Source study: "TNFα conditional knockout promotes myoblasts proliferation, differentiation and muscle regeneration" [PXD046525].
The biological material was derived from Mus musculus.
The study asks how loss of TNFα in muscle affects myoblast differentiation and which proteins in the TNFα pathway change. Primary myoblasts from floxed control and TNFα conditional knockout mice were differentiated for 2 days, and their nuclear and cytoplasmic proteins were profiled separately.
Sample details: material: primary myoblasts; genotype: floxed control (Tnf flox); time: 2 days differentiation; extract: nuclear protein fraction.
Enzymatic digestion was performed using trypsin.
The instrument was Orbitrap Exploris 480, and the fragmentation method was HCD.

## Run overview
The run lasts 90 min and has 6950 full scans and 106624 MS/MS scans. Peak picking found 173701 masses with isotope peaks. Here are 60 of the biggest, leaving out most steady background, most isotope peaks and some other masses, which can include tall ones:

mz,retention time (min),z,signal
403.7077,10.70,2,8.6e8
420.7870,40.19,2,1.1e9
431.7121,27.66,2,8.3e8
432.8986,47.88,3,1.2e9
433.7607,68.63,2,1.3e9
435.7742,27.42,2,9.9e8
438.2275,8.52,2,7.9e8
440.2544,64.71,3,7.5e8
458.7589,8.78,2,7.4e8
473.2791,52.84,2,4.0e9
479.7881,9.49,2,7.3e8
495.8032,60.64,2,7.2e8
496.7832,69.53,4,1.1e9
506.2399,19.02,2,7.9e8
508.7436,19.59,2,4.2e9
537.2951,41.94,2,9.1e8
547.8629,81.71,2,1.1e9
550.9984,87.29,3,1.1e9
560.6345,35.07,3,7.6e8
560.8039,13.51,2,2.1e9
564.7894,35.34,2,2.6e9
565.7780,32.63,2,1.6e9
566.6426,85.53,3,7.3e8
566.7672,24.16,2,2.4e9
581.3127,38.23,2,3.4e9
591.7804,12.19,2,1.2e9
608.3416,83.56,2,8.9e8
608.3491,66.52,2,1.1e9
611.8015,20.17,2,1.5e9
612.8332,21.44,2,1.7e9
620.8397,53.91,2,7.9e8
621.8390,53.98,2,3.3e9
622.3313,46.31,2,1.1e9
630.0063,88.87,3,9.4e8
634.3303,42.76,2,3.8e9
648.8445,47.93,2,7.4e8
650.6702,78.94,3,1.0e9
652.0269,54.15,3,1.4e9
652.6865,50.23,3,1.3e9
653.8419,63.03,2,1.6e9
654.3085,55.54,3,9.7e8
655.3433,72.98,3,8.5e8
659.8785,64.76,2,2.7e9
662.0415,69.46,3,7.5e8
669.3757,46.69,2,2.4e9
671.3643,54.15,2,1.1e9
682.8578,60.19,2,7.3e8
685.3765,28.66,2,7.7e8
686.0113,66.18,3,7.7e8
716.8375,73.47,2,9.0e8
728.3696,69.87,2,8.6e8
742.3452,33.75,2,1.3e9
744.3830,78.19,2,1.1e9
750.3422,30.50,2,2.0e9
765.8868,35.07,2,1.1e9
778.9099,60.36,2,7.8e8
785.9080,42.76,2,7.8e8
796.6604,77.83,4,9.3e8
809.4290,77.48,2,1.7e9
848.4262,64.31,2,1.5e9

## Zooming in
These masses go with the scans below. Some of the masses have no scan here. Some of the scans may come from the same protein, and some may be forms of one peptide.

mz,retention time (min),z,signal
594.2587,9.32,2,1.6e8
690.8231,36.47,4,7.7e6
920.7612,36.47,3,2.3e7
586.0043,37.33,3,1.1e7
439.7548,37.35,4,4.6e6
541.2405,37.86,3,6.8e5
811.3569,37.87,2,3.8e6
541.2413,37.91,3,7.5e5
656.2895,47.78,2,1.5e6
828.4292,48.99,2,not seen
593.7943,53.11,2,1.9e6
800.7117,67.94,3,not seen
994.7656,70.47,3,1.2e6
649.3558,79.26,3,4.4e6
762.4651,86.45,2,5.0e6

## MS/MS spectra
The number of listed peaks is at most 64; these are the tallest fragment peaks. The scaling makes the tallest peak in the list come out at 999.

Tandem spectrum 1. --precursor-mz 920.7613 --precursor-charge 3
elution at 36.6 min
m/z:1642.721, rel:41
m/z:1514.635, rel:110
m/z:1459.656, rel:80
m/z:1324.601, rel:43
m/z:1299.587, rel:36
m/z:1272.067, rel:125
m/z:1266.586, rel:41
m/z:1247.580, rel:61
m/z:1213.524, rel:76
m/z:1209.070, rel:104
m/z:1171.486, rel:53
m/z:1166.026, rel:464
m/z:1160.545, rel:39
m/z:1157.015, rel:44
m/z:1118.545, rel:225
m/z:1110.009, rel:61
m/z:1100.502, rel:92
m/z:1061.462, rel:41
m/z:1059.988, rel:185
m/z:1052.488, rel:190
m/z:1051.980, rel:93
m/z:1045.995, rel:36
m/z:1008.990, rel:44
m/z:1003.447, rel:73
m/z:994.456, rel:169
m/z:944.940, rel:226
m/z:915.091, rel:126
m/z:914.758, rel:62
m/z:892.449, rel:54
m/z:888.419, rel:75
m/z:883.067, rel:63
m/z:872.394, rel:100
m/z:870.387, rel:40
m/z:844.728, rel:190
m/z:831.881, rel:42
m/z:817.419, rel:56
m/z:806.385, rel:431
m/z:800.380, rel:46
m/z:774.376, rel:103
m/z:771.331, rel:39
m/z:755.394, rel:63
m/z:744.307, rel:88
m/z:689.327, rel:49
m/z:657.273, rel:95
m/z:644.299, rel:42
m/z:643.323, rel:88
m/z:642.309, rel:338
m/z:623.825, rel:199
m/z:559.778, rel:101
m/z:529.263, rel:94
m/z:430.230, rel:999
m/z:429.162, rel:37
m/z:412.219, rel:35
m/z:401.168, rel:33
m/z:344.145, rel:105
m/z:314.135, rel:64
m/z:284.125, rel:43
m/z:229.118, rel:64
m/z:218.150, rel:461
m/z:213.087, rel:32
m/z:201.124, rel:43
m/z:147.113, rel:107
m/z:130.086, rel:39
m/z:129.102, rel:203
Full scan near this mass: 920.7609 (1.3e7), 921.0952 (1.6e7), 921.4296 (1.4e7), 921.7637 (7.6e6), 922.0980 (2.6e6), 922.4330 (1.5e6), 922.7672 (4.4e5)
Possible identities:
#1 IDDPTDSKPEDWDKPEHIPDPDAK 0.99
From: Calreticulin (Calr, P14211)
Ion assignments: y4 = 430.23; b20^2+ = 1166.03; y2 = 218.15; y21^3+ = 806.39; y6 = 642.31; y16^2+ = 944.94; y10 = 1118.55; y1-H2O = 129.10; y11^2+ = 623.83; y22^3+ = 844.73; y18^2+ = 1052.49; b18^2+ = 1059.99; p-NH3^3+ = 915.09; b22^2+ = 1272.07; b13 = 1514.64; y1 = 147.11; b3 = 344.15; y21^2+ = 1209.07; y13^2+ = 774.38; y10^2+ = 559.78; b8 = 872.39; b6 = 657.27; int PTDSK = 529.26; b7 = 744.31; b11 = 1213.52; b17^2+ = 1003.45; int DPT = 314.14; b2 = 229.12; y7 = 755.39; y23^3+ = 883.07; p-H2O^3+ = 914.76; y19^2+ = 1110.01; y8 = 892.45; int PEHIPD = 689.33; y17^2+ = 1008.99; b20-H2O^2+ = 1157.02; int PDA = 284.13; a2 = 201.12; y14^2+ = 831.88; y22^2+ = 1266.59; b14 = 1642.72; b15^2+ = 870.39; int PEDWDK = 771.33; y20^2+ = 1160.55; y1-NH3 = 130.09; int DDPT = 429.16; y4-H2O = 412.22; int PTDS = 401.17; int DP = 213.09

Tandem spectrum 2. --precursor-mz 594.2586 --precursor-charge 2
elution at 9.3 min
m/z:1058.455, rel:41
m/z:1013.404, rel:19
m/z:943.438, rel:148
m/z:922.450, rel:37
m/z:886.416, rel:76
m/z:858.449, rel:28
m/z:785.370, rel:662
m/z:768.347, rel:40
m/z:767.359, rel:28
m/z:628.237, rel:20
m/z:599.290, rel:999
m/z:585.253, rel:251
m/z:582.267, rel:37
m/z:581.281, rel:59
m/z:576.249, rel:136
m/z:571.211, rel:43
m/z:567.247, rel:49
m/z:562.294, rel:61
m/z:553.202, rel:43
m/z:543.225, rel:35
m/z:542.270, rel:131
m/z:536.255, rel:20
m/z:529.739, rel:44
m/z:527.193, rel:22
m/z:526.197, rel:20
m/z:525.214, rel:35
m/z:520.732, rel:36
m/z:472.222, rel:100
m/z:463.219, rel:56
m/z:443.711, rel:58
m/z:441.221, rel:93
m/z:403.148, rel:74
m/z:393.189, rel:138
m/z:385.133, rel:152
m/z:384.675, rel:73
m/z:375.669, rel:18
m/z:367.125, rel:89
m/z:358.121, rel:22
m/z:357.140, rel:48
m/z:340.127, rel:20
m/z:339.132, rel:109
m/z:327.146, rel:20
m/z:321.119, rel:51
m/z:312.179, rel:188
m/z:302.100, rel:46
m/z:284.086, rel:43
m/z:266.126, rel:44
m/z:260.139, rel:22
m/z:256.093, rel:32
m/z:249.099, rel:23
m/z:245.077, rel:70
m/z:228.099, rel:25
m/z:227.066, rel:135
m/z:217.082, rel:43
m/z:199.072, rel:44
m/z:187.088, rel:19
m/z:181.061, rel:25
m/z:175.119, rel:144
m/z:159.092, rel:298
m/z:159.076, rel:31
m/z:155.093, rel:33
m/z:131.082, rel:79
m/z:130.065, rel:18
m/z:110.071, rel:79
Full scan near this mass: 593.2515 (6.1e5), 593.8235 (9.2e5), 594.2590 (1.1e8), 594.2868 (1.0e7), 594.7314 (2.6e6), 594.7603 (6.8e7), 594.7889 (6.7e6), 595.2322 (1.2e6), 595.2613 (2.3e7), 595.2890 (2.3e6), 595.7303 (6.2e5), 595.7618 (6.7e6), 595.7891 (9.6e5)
Possible identities:
#1 EDGTWGTEHR 0.99
From: Galectin-1 (Lgals1, P16045)
Ion assignments: y5 = 599.29; y6 = 785.37; immonium W = 159.09; p-H2O^2+ = 585.25; y2 = 312.18; b4-H2O = 385.13; y8 = 943.44; y1 = 175.12; y6^2+ = 393.19; b2-H2O = 227.07; y4 = 542.27; y8^2+ = 472.22; y3 = 441.22; immonium H = 110.07; int GT-CO = 131.08; y7 = 886.42; b4 = 403.15; y6-NH3^2+ = 384.68; b2 = 245.08; y5-H2O = 581.28; y7^2+ = 443.71; y8-H2O^2+ = 463.22; b3 = 302.10; y9^2+ = 529.74; a2 = 217.08; b5-H2O = 571.21; b3-H2O = 284.09; y9 = 1058.46; y6-NH3 = 768.35; y5-NH3 = 582.27; y9-H2O^2+ = 520.73; int GT = 159.08; y6-H2O = 767.36; b6-H2O = 628.24; b9 = 1013.40

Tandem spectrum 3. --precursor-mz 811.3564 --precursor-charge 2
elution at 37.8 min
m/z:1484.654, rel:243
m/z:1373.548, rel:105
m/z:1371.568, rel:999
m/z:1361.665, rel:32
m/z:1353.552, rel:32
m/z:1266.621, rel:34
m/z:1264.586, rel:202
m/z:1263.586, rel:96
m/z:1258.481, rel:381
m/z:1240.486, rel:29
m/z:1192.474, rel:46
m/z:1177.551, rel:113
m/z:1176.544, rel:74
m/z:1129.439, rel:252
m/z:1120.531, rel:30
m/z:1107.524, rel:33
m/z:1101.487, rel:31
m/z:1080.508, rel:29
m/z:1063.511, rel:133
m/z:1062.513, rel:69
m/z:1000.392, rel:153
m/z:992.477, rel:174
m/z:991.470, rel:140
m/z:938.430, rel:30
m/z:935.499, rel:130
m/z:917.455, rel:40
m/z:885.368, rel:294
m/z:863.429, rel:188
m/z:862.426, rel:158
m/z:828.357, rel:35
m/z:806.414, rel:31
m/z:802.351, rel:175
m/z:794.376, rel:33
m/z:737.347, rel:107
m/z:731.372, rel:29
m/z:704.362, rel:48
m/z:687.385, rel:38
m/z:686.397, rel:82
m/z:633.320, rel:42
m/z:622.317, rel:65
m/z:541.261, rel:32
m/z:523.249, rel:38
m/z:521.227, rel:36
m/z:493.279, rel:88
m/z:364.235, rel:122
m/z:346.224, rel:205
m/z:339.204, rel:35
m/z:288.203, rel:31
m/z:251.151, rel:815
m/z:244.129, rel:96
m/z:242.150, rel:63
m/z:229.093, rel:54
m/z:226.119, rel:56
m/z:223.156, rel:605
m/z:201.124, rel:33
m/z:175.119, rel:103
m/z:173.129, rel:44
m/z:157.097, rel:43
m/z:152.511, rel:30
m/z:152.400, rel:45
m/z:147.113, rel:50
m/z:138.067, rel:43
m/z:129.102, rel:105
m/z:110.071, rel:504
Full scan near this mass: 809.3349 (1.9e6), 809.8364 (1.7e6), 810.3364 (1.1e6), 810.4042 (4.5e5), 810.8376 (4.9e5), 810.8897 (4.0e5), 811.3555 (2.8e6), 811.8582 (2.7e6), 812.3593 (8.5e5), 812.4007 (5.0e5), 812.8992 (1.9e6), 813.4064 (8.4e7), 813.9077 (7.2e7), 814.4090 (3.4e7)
Possible identities:
#1 HLLEEDGGSYWC(+57.02)R 0.99
From: Embigin (Emb, P21995)
Ion assignments: y11 = 1371.57; b2 = 251.15; a2 = 223.16; immonium H = 110.07; y10 = 1258.48; y7 = 885.37; y9 = 1129.44; y12 = 1484.65; b3-H2O = 346.22; p-H2O^2+ = 802.35; y8 = 1000.39; b3 = 364.24; b6 = 737.35; y1 = 175.12; b4 = 493.28; b5 = 622.32; y3 = 521.23; y6 = 828.36; b7 = 794.38; y11-H2O = 1353.55; b10 = 1101.49; b9 = 938.43
Probable co-eluting peptide: GVSLSNAEGTASEEIR, charge 2, m/z 810.40; its peaks: b2 = 157.10; b3 = 244.13; y2 = 288.20; y5 = 633.32; y6 = 704.36; y8 = 862.43; y9 = 991.47; y10 = 1062.51; y11 = 1176.54; y12 = 1263.59

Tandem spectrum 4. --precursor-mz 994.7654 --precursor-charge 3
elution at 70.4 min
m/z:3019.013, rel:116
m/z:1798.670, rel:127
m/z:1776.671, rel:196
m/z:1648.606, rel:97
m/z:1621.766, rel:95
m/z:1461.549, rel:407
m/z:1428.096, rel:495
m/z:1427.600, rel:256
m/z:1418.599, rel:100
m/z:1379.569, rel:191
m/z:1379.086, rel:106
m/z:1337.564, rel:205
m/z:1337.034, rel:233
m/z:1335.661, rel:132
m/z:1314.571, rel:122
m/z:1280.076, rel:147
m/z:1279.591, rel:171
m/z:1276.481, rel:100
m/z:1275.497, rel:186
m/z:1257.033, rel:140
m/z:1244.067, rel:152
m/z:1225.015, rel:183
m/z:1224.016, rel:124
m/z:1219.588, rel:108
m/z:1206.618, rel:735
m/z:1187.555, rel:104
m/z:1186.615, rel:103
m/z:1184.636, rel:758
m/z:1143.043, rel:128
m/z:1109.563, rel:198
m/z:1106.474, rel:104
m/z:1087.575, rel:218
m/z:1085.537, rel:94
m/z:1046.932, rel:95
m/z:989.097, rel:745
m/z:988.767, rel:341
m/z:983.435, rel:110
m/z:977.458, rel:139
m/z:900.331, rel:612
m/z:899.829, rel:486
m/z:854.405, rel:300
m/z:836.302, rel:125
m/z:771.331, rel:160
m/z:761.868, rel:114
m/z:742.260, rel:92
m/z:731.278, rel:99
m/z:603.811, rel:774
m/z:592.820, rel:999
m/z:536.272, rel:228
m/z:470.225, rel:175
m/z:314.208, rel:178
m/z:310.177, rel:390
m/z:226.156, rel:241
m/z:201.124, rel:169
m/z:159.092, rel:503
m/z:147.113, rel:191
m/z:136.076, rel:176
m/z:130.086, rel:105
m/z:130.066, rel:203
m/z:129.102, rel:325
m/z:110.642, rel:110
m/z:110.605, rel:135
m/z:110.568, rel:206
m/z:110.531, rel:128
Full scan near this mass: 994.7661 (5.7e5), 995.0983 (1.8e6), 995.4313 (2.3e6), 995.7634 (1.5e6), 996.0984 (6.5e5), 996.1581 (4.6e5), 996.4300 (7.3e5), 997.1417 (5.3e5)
Possible identities:
#1 KPEDWDEEMDGEWEPPVIQNPEYK plus a sodium ion in place of a proton (+21.982 Da), site not determined 0.90
From: Calreticulin (Calr, P14211)
Ion assignments: y10^2+ = 592.82; y10 = 1184.64; p-NH3^3+ = 989.10; b14^2+ isotope = 900.33; immonium W = 159.09; y23^2+ isotope = 1428.10; b14^2+ = 899.83; b12 = 1461.55; y2 = 310.18; p-H2O^3+ = 988.77; y1-H2O = 129.10; y14^2+ = 854.41; y23^2+ = 1427.60; b2 = 226.16; y4 = 536.27; y9 = 1087.58; y1 = 147.11; b10 = 1275.50; immonium Y = 136.08; b4 = 470.23; b6 = 771.33; y20^2+ = 1257.03; y11 = 1335.66; b14 = 1798.67; b20^2+ = 1224.02; y22^2+ = 1379.09; y1-NH3 = 130.09; y18^2+ = 1106.47; b23^2+ = 1418.60; b12^2+ = 731.28

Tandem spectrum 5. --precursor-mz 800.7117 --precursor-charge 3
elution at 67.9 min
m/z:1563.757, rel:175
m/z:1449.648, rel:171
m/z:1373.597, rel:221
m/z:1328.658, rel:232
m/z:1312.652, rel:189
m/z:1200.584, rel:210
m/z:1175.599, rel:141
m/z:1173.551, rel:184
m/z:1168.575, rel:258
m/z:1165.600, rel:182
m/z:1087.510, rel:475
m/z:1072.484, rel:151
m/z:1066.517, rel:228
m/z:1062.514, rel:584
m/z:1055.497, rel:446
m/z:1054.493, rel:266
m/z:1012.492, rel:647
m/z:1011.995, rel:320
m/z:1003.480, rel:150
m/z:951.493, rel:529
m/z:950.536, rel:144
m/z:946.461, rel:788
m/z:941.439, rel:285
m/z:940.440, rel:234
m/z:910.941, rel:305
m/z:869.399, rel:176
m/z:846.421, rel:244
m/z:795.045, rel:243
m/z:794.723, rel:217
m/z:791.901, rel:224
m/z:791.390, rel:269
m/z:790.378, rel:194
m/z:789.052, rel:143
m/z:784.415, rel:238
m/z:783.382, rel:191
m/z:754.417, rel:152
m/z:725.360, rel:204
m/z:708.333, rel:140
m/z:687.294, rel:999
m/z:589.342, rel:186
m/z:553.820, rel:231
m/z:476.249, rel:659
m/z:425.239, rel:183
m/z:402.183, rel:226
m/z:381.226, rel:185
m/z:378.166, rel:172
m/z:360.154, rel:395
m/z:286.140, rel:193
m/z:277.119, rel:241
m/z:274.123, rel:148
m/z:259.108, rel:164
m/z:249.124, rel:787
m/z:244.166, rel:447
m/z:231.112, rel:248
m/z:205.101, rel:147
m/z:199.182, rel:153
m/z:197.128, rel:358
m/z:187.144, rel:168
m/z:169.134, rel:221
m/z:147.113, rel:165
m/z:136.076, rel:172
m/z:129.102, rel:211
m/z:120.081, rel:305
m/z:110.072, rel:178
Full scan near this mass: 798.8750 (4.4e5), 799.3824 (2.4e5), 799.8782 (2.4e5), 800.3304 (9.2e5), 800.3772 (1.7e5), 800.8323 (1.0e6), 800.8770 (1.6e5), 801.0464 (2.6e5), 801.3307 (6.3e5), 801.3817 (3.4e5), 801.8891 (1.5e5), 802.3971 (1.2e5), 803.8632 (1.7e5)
Possible identities:
#1 EFTMAEIEHFVDPTEKDHPK 0.99
From: Glycine--tRNA ligase (Gars1, Q9CZD3)
Ion assignments: y16^2+ = 946.46; a2 = 249.12; y8^2+ = 476.25; y17^2+ isotope = 1012.49; y18^2+ = 1062.51; y8 = 951.49; y2 = 244.17; b3-H2O = 360.15; y17^2+ = 1012.00; immonium F = 120.08; y15^2+ = 910.94; y14^2+ = 846.42; p-NH3^3+ = 795.05; b2 = 277.12; y9 = 1066.52; y1-H2O = 129.10; y12^2+ = 725.36; y11 = 1312.65; y3 = 381.23; y10 = 1165.60; immonium H = 110.07; b3 = 378.17; b12 = 1449.65; y1 = 147.11; b2-H2O = 259.11; y17-NH3^2+ = 1003.48; int PTEKDH = 708.33

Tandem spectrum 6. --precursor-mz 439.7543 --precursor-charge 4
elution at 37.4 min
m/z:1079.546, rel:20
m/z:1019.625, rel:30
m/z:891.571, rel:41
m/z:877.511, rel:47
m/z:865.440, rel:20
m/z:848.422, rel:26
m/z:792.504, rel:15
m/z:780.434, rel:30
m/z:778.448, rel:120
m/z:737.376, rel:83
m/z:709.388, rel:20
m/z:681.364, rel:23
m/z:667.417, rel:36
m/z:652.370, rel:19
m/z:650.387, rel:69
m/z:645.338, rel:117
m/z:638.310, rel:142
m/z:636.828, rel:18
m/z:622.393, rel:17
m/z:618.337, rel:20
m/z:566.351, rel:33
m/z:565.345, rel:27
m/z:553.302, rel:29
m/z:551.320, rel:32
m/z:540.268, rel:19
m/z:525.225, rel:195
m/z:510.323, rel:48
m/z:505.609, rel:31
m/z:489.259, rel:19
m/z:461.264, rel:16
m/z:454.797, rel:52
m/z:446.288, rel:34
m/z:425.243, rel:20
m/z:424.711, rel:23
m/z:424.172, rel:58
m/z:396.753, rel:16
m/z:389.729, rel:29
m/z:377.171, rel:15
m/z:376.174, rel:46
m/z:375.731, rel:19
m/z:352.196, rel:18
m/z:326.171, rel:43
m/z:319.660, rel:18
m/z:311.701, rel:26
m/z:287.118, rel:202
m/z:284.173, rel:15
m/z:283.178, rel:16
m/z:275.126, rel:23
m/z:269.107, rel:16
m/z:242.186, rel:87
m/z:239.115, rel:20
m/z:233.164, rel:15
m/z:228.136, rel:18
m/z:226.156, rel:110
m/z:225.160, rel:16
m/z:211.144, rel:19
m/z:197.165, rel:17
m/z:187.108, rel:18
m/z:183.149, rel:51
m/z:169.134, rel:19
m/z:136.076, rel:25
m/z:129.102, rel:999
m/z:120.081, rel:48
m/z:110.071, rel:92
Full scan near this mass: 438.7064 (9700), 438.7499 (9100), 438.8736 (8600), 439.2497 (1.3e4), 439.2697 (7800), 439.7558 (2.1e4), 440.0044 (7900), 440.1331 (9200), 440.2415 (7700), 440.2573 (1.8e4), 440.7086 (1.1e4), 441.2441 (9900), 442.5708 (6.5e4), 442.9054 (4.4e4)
Possible identities:
#1 LKPKPIDVQVITHHM 0.95
From: Actin-related protein 3 (Actr3, Q99JY9)
Ion assignments: y2 = 287.12; y4 = 525.23; y5 = 638.31; y11^2+ = 645.34; immonium H = 110.07; b2 = 242.19; y6 = 737.38; int PKPIDV = 650.39; y3 = 424.17; b9^2+ = 510.32; int THH = 376.17; int PID = 326.17; b8 = 891.57; b8^2+ = 446.29; int PKPID = 551.32; y13^3+ = 505.61; b9 = 1019.63; int PIDVQ = 553.30; y7-NH3 = 848.42; y7-NH3^2+ = 424.71; y12^2+ = 709.39; y7 = 865.44; int PIDV = 425.24; y9 = 1079.55; y9^2+ = 540.27; int ITHH = 489.26; int PIDVQV = 652.37; y5^2+ = 319.66; int ITH = 352.20; y11-NH3^2+ = 636.83; b7^2+ = 396.75; y2-H2O = 269.11; b2-NH3 = 225.16; b7 = 792.50

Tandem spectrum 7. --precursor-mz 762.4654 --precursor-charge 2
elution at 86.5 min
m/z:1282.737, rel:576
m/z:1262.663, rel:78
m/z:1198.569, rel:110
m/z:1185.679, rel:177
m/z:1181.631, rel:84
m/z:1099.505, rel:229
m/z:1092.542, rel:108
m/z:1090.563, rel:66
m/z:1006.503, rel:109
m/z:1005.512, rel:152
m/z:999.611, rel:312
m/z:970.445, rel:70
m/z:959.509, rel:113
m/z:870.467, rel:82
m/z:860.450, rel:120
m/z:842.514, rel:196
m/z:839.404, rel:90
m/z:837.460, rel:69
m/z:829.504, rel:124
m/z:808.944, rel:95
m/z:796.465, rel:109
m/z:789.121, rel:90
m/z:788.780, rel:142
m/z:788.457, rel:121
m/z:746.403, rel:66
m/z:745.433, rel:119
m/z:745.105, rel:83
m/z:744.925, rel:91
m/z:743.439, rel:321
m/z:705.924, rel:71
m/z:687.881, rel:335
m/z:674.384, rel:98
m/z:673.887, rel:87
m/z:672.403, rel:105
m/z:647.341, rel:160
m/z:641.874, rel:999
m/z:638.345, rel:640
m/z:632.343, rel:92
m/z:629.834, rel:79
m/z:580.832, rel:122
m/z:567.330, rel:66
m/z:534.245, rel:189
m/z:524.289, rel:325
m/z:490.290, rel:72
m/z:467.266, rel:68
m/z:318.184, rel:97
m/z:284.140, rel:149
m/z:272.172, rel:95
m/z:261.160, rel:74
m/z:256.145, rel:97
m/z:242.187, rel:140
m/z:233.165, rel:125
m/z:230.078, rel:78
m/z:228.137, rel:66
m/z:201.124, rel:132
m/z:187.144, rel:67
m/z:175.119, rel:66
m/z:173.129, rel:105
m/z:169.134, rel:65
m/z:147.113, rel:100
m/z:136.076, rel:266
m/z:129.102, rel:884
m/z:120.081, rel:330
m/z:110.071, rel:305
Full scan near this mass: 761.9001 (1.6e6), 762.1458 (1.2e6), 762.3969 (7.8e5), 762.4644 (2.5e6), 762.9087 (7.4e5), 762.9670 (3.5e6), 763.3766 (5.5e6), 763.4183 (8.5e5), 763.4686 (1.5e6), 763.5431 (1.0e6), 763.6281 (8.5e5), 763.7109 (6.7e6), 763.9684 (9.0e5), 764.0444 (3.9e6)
Possible identities:
#1 LKPWGLLEVLVEK 0.99
From: SRSF protein kinase 1 (Srpk1, O70551)
Ion assignments: y11^2+ = 641.87; y1-H2O = 129.10; y11 = 1282.74; y9 = 999.61; y10 = 1185.68; b2 = 242.19; y7 = 829.50; y1 = 147.11; y12^2+ = 705.92; int PWGLL = 567.33
Probable co-eluting peptide: ALGMHETVMEVMVNVLGGGESK, charge 3, m/z 763.38; its peaks: y7 = 647.34; y8 = 746.40; b8 = 839.40; y9 = 860.45; b9 = 970.45; y11 = 1090.56

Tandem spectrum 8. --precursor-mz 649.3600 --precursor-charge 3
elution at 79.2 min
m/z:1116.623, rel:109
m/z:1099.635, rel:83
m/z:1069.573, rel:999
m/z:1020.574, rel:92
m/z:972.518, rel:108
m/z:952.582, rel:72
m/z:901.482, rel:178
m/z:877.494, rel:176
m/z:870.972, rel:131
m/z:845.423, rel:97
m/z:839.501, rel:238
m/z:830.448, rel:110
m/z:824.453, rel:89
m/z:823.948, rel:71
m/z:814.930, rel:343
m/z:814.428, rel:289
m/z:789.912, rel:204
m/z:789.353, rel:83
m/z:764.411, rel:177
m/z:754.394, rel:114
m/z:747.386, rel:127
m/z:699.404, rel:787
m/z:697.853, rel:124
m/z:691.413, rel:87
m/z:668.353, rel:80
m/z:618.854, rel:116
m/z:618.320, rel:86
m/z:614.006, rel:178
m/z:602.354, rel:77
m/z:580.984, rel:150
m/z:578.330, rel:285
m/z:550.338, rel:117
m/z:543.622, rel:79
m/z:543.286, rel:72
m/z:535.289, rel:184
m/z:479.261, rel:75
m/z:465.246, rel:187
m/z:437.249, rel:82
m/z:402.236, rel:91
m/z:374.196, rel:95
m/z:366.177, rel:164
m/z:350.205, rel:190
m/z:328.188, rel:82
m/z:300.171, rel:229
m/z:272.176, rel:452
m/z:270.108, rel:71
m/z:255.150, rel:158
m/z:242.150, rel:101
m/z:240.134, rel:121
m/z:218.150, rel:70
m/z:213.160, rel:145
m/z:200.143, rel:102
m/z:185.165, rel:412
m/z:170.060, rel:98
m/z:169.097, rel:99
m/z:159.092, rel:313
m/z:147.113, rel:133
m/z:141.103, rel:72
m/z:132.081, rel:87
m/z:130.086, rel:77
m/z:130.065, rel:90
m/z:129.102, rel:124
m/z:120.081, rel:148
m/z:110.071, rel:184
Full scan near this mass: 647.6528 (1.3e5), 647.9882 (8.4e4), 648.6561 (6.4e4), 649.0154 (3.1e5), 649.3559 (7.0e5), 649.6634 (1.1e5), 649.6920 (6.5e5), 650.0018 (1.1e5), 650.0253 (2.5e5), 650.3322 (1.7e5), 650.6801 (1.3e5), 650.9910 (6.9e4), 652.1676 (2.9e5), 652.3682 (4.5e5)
Possible identities:
#1 WLVIDHIPAAMPTVTGPK 0.99
From: Coiled-coil and C2 domain-containing protein 1A (Cc2d1a, Q8K1A6)
Ion assignments: y11 = 1069.57; y7 = 699.40; a2 = 272.18; int LV-CO = 185.17; immonium W = 159.09; b2 = 300.17; y7^2+ = 350.21; int VIDH = 465.25; immonium H = 110.07; y11^2+ = 535.29; y9 = 901.48; b6 = 764.41; b7 = 877.49; int IDH = 366.18; int LV = 213.16; y1 = 147.11; y1-H2O = 129.10; int PAA = 240.13; y8 = 830.45; b10 = 1116.62; y10 = 972.52; y5-H2O^2+ = 242.15; int PA = 169.10; y4 = 402.24; y16^2+ isotope = 824.45; int VID = 328.19; y6 = 602.35; y1-NH3 = 130.09; int IDHI = 479.26; int PA-CO = 141.10; y16^2+ = 823.95

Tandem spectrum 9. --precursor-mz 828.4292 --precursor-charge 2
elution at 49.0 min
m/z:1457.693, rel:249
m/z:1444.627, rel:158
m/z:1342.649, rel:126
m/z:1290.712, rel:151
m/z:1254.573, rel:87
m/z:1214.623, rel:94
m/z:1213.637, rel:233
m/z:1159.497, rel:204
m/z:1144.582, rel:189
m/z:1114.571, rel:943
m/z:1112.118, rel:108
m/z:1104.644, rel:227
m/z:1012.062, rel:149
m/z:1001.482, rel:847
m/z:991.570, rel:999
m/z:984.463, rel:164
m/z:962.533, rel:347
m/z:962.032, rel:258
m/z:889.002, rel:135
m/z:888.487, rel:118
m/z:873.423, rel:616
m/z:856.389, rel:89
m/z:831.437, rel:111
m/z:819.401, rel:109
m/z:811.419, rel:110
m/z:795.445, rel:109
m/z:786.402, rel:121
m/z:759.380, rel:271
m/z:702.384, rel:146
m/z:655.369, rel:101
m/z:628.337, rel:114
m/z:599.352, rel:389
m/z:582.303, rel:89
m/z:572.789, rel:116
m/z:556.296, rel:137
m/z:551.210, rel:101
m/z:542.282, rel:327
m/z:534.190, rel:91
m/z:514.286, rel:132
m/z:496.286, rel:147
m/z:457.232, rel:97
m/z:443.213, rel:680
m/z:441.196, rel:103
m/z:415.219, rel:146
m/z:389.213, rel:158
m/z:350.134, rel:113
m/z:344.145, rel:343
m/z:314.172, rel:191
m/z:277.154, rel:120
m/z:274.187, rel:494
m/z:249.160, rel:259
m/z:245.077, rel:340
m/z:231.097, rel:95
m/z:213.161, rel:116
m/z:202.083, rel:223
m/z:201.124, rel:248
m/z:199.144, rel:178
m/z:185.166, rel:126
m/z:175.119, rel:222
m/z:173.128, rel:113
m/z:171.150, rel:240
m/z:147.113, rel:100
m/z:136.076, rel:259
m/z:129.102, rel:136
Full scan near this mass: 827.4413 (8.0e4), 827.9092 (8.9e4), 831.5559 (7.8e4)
Possible identities:
#1 VVDEVIQNC(+57.02)PIDVR 0.99
From: Actin-related protein 3 (Actr3, Q99JY9)
Ion assignments: y9 = 1114.57; y8 = 1001.48; b4 = 443.21; y7 = 873.42; y2 = 274.19; y5 = 599.35; int VDE = 344.15; int DE = 245.08; b5 = 542.28; y6 = 759.38; y12 = 1457.69; a2 = 171.15; y10 = 1213.64; y1 = 175.12; b3 = 314.17; b2 = 199.14; y8-NH3 = 984.46; y3 = 389.21; a4 = 415.22; a5 = 514.29; int VI-CO = 185.17; int VI = 213.16; b6 = 655.37; int DEVI = 457.23; y7-NH3 = 856.39

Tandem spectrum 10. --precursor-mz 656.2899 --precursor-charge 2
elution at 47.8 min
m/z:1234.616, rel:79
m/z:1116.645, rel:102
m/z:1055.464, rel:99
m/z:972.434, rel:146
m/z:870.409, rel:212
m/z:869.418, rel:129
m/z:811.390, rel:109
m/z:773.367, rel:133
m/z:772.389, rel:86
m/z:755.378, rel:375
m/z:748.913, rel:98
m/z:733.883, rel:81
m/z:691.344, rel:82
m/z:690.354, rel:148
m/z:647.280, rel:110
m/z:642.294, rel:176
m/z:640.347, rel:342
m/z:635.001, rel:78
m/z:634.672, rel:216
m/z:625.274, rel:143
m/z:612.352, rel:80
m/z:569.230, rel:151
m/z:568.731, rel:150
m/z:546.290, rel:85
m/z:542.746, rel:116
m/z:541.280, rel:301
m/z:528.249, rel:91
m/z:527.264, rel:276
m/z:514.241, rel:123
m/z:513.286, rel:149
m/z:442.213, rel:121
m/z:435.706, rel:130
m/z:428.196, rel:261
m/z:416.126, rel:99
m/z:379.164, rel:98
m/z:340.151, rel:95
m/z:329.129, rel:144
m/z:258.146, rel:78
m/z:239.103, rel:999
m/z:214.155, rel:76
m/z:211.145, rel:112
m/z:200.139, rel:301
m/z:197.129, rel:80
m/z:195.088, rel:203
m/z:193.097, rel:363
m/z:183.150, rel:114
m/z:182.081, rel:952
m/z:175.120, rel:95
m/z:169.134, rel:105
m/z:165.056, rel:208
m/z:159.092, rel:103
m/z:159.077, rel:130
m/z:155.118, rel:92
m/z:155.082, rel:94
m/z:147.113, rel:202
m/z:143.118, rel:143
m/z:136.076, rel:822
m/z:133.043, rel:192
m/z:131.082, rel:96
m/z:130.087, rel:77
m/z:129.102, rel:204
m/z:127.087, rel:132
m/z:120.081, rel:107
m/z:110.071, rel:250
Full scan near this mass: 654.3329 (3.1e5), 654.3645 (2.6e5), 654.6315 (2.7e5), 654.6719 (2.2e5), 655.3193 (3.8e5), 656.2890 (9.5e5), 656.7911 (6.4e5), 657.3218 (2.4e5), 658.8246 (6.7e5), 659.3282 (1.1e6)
Possible identities:
#1 LPAC(+57.02)VVDC(+57.02)GTGY 0.99
From: Actin-related protein 3 (Actr3, Q99JY9)
Ion assignments: y2 = 239.10; y1 = 182.08; immonium Y = 136.08; b7 = 755.38; b6 = 640.35; b5 = 541.28; int PAC(+57.02)VV = 527.26; int PAC(+57.02)V = 428.20; immonium C(cam) = 133.04; int PAC(+57.02)VVD = 642.29; a5 = 513.29; b9 = 972.43; int PAC(+57.02) = 329.13; b4 = 442.21; a2 = 183.15; b2 = 211.15; p-H2O^2+ = 647.28; b10-H2O = 1055.46; y4-H2O = 379.16; y3 = 340.15; a6 = 612.35

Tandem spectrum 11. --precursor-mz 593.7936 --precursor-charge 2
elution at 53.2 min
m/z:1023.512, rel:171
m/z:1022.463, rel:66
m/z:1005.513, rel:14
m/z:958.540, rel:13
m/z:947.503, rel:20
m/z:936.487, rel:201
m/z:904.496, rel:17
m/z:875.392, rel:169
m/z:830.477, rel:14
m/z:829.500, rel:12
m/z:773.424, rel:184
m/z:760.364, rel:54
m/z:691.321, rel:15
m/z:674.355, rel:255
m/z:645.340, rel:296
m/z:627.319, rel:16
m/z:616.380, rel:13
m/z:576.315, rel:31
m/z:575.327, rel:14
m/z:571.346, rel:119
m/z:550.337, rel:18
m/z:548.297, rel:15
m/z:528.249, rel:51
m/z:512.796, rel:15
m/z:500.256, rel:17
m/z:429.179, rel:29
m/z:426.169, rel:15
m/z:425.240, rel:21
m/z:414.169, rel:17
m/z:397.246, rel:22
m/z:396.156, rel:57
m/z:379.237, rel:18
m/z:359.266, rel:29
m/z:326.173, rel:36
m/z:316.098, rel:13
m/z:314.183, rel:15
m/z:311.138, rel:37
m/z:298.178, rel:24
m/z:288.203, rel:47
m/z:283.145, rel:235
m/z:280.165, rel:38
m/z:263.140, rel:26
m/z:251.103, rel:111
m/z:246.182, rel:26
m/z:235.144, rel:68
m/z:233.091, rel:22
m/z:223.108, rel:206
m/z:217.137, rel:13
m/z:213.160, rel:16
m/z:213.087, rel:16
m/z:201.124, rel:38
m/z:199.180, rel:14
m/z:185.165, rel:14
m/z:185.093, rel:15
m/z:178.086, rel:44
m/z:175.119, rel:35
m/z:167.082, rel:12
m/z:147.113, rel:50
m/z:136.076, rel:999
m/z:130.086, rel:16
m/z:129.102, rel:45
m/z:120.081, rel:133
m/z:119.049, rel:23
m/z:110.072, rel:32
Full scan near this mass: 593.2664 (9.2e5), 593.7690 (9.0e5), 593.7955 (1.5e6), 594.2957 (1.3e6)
Possible identities:
#1 YSYVCPDLVK 0.99
From: Actin-related protein 3 (Actr3, Q99JY9)
Ion assignments: immonium Y = 136.08; y6 = 674.36; a2 = 223.11; y8 = 936.49; y7 = 773.42; y9 = 1023.51; y5 = 571.35; b2 = 251.10; int YV-CO = 235.14; b9-H2O = 1022.46; b3-H2O = 396.16; y1 = 147.11; y1-H2O = 129.10; int PDL = 326.17; y3 = 359.27; int CPDL = 429.18; int YV = 263.14; y2 = 246.18; b2-H2O = 233.09; int PDLV = 425.24; b3 = 414.17; y1-NH3 = 130.09; int LV = 213.16; int PD = 213.09; int PD-CO = 185.09; y9-H2O = 1005.51; int LV-CO = 185.17; int CPD = 316.10

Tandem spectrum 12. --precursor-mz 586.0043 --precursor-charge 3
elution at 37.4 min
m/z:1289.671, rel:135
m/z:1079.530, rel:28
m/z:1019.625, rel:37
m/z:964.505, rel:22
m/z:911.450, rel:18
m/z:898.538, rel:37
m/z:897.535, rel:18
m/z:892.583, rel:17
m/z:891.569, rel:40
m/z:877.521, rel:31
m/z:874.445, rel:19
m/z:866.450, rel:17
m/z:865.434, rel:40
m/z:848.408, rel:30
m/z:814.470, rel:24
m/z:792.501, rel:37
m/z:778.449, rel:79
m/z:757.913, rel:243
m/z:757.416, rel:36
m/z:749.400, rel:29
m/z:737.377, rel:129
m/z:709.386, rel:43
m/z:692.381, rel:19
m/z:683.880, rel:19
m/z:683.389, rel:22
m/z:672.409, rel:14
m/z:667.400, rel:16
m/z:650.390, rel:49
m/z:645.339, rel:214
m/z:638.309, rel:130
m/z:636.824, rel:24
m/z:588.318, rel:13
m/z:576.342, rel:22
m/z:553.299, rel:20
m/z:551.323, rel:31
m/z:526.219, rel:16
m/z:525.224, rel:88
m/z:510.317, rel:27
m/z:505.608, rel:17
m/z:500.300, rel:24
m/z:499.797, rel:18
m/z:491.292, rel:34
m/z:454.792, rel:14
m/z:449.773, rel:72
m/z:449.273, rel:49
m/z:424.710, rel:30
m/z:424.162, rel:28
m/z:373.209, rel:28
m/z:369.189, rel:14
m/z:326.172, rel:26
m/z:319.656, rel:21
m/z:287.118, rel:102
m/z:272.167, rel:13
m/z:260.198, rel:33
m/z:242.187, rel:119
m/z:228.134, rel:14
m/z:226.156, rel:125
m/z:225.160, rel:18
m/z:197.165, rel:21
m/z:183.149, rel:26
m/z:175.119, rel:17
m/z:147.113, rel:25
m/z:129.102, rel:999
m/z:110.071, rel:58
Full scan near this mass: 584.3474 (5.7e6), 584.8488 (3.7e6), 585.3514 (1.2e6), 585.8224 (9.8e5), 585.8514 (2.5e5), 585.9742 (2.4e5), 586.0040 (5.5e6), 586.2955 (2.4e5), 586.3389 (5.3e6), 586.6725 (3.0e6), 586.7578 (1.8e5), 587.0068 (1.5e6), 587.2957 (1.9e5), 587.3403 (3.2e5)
The same neutral mass as scan 6, in a different charge state and at about the same time. Shared peaks include that scan's y5, y5^2+, y6, y7, y9, y11^2+, y12^2+ and y13^3+.
Possible identities:
#1 LKPKPIDVQVITHHM 0.98
From: Actin-related protein 3 (Actr3, Q99JY9)
Ion assignments: y13^2+ = 757.91; y11^2+ = 645.34; y11 = 1289.67; y5 = 638.31; y6 = 737.38; int KP = 226.16; b2 = 242.19; y2 = 287.12; y4 = 525.22; immonium H = 110.07; int PKPIDV = 650.39; y12^2+ = 709.39; y7 = 865.43; b8 = 891.57; b9 = 1019.63; b7 = 792.50; int PKPID = 551.32; y7-NH3 = 848.41; y7-NH3^2+ = 424.71; y13-NH3^2+ = 749.40; y9 = 1079.53; b9^2+ = 510.32; int PID = 326.17; y11-NH3^2+ = 636.82; y8 = 964.51; y5^2+ = 319.66; int PIDVQ = 553.30; b2-NH3 = 225.16; y13^3+ = 505.61; y6^2+ = 369.19; int VQ = 228.13

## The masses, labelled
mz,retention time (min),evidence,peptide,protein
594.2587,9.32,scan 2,EDGTWGTEHR,Lgals1
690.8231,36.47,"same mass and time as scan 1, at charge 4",IDDPTDSKPEDWDKPEHIPDPDAK,Calr
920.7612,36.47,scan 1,IDDPTDSKPEDWDKPEHIPDPDAK,Calr
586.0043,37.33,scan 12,LKPKPIDVQVITHHM,Actr3
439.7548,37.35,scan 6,LKPKPIDVQVITHHM,Actr3
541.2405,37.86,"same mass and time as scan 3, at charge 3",HLLEEDGGSYWC(+57.02)R,Emb
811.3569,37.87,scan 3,HLLEEDGGSYWC(+57.02)R,Emb
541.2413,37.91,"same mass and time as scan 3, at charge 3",HLLEEDGGSYWC(+57.02)R,Emb
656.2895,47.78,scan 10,LPAC(+57.02)VVDC(+57.02)GTGY,Actr3
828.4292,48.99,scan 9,VVDEVIQNC(+57.02)PIDVR,Actr3
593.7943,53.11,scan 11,YSYVCPDLVK,Actr3
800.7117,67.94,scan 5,EFTMAEIEHFVDPTEKDHPK,Gars1
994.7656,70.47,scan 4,"KPEDWDEEMDGEWEPPVIQNPEYK, carrying a sodium ion in place of a proton (+21.982 Da) at an undetermined site",Calr
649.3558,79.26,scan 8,WLVIDHIPAAMPTVTGPK,Cc2d1a
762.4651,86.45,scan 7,LKPWGLLEVLVEK,Srpk1

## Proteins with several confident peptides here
- Scans 1 and 4: 2 peptides of Calreticulin (Calr, P14211). These scans cover residues 225-272 of its 416 residues.
- Scans 6, 9, 10, 11 and 12: 4 peptides of Actin-related protein 3 (Actr3, Q99JY9). These scans cover residues 5-16, 231-240, 299-312 and 358-372 of its 418 residues.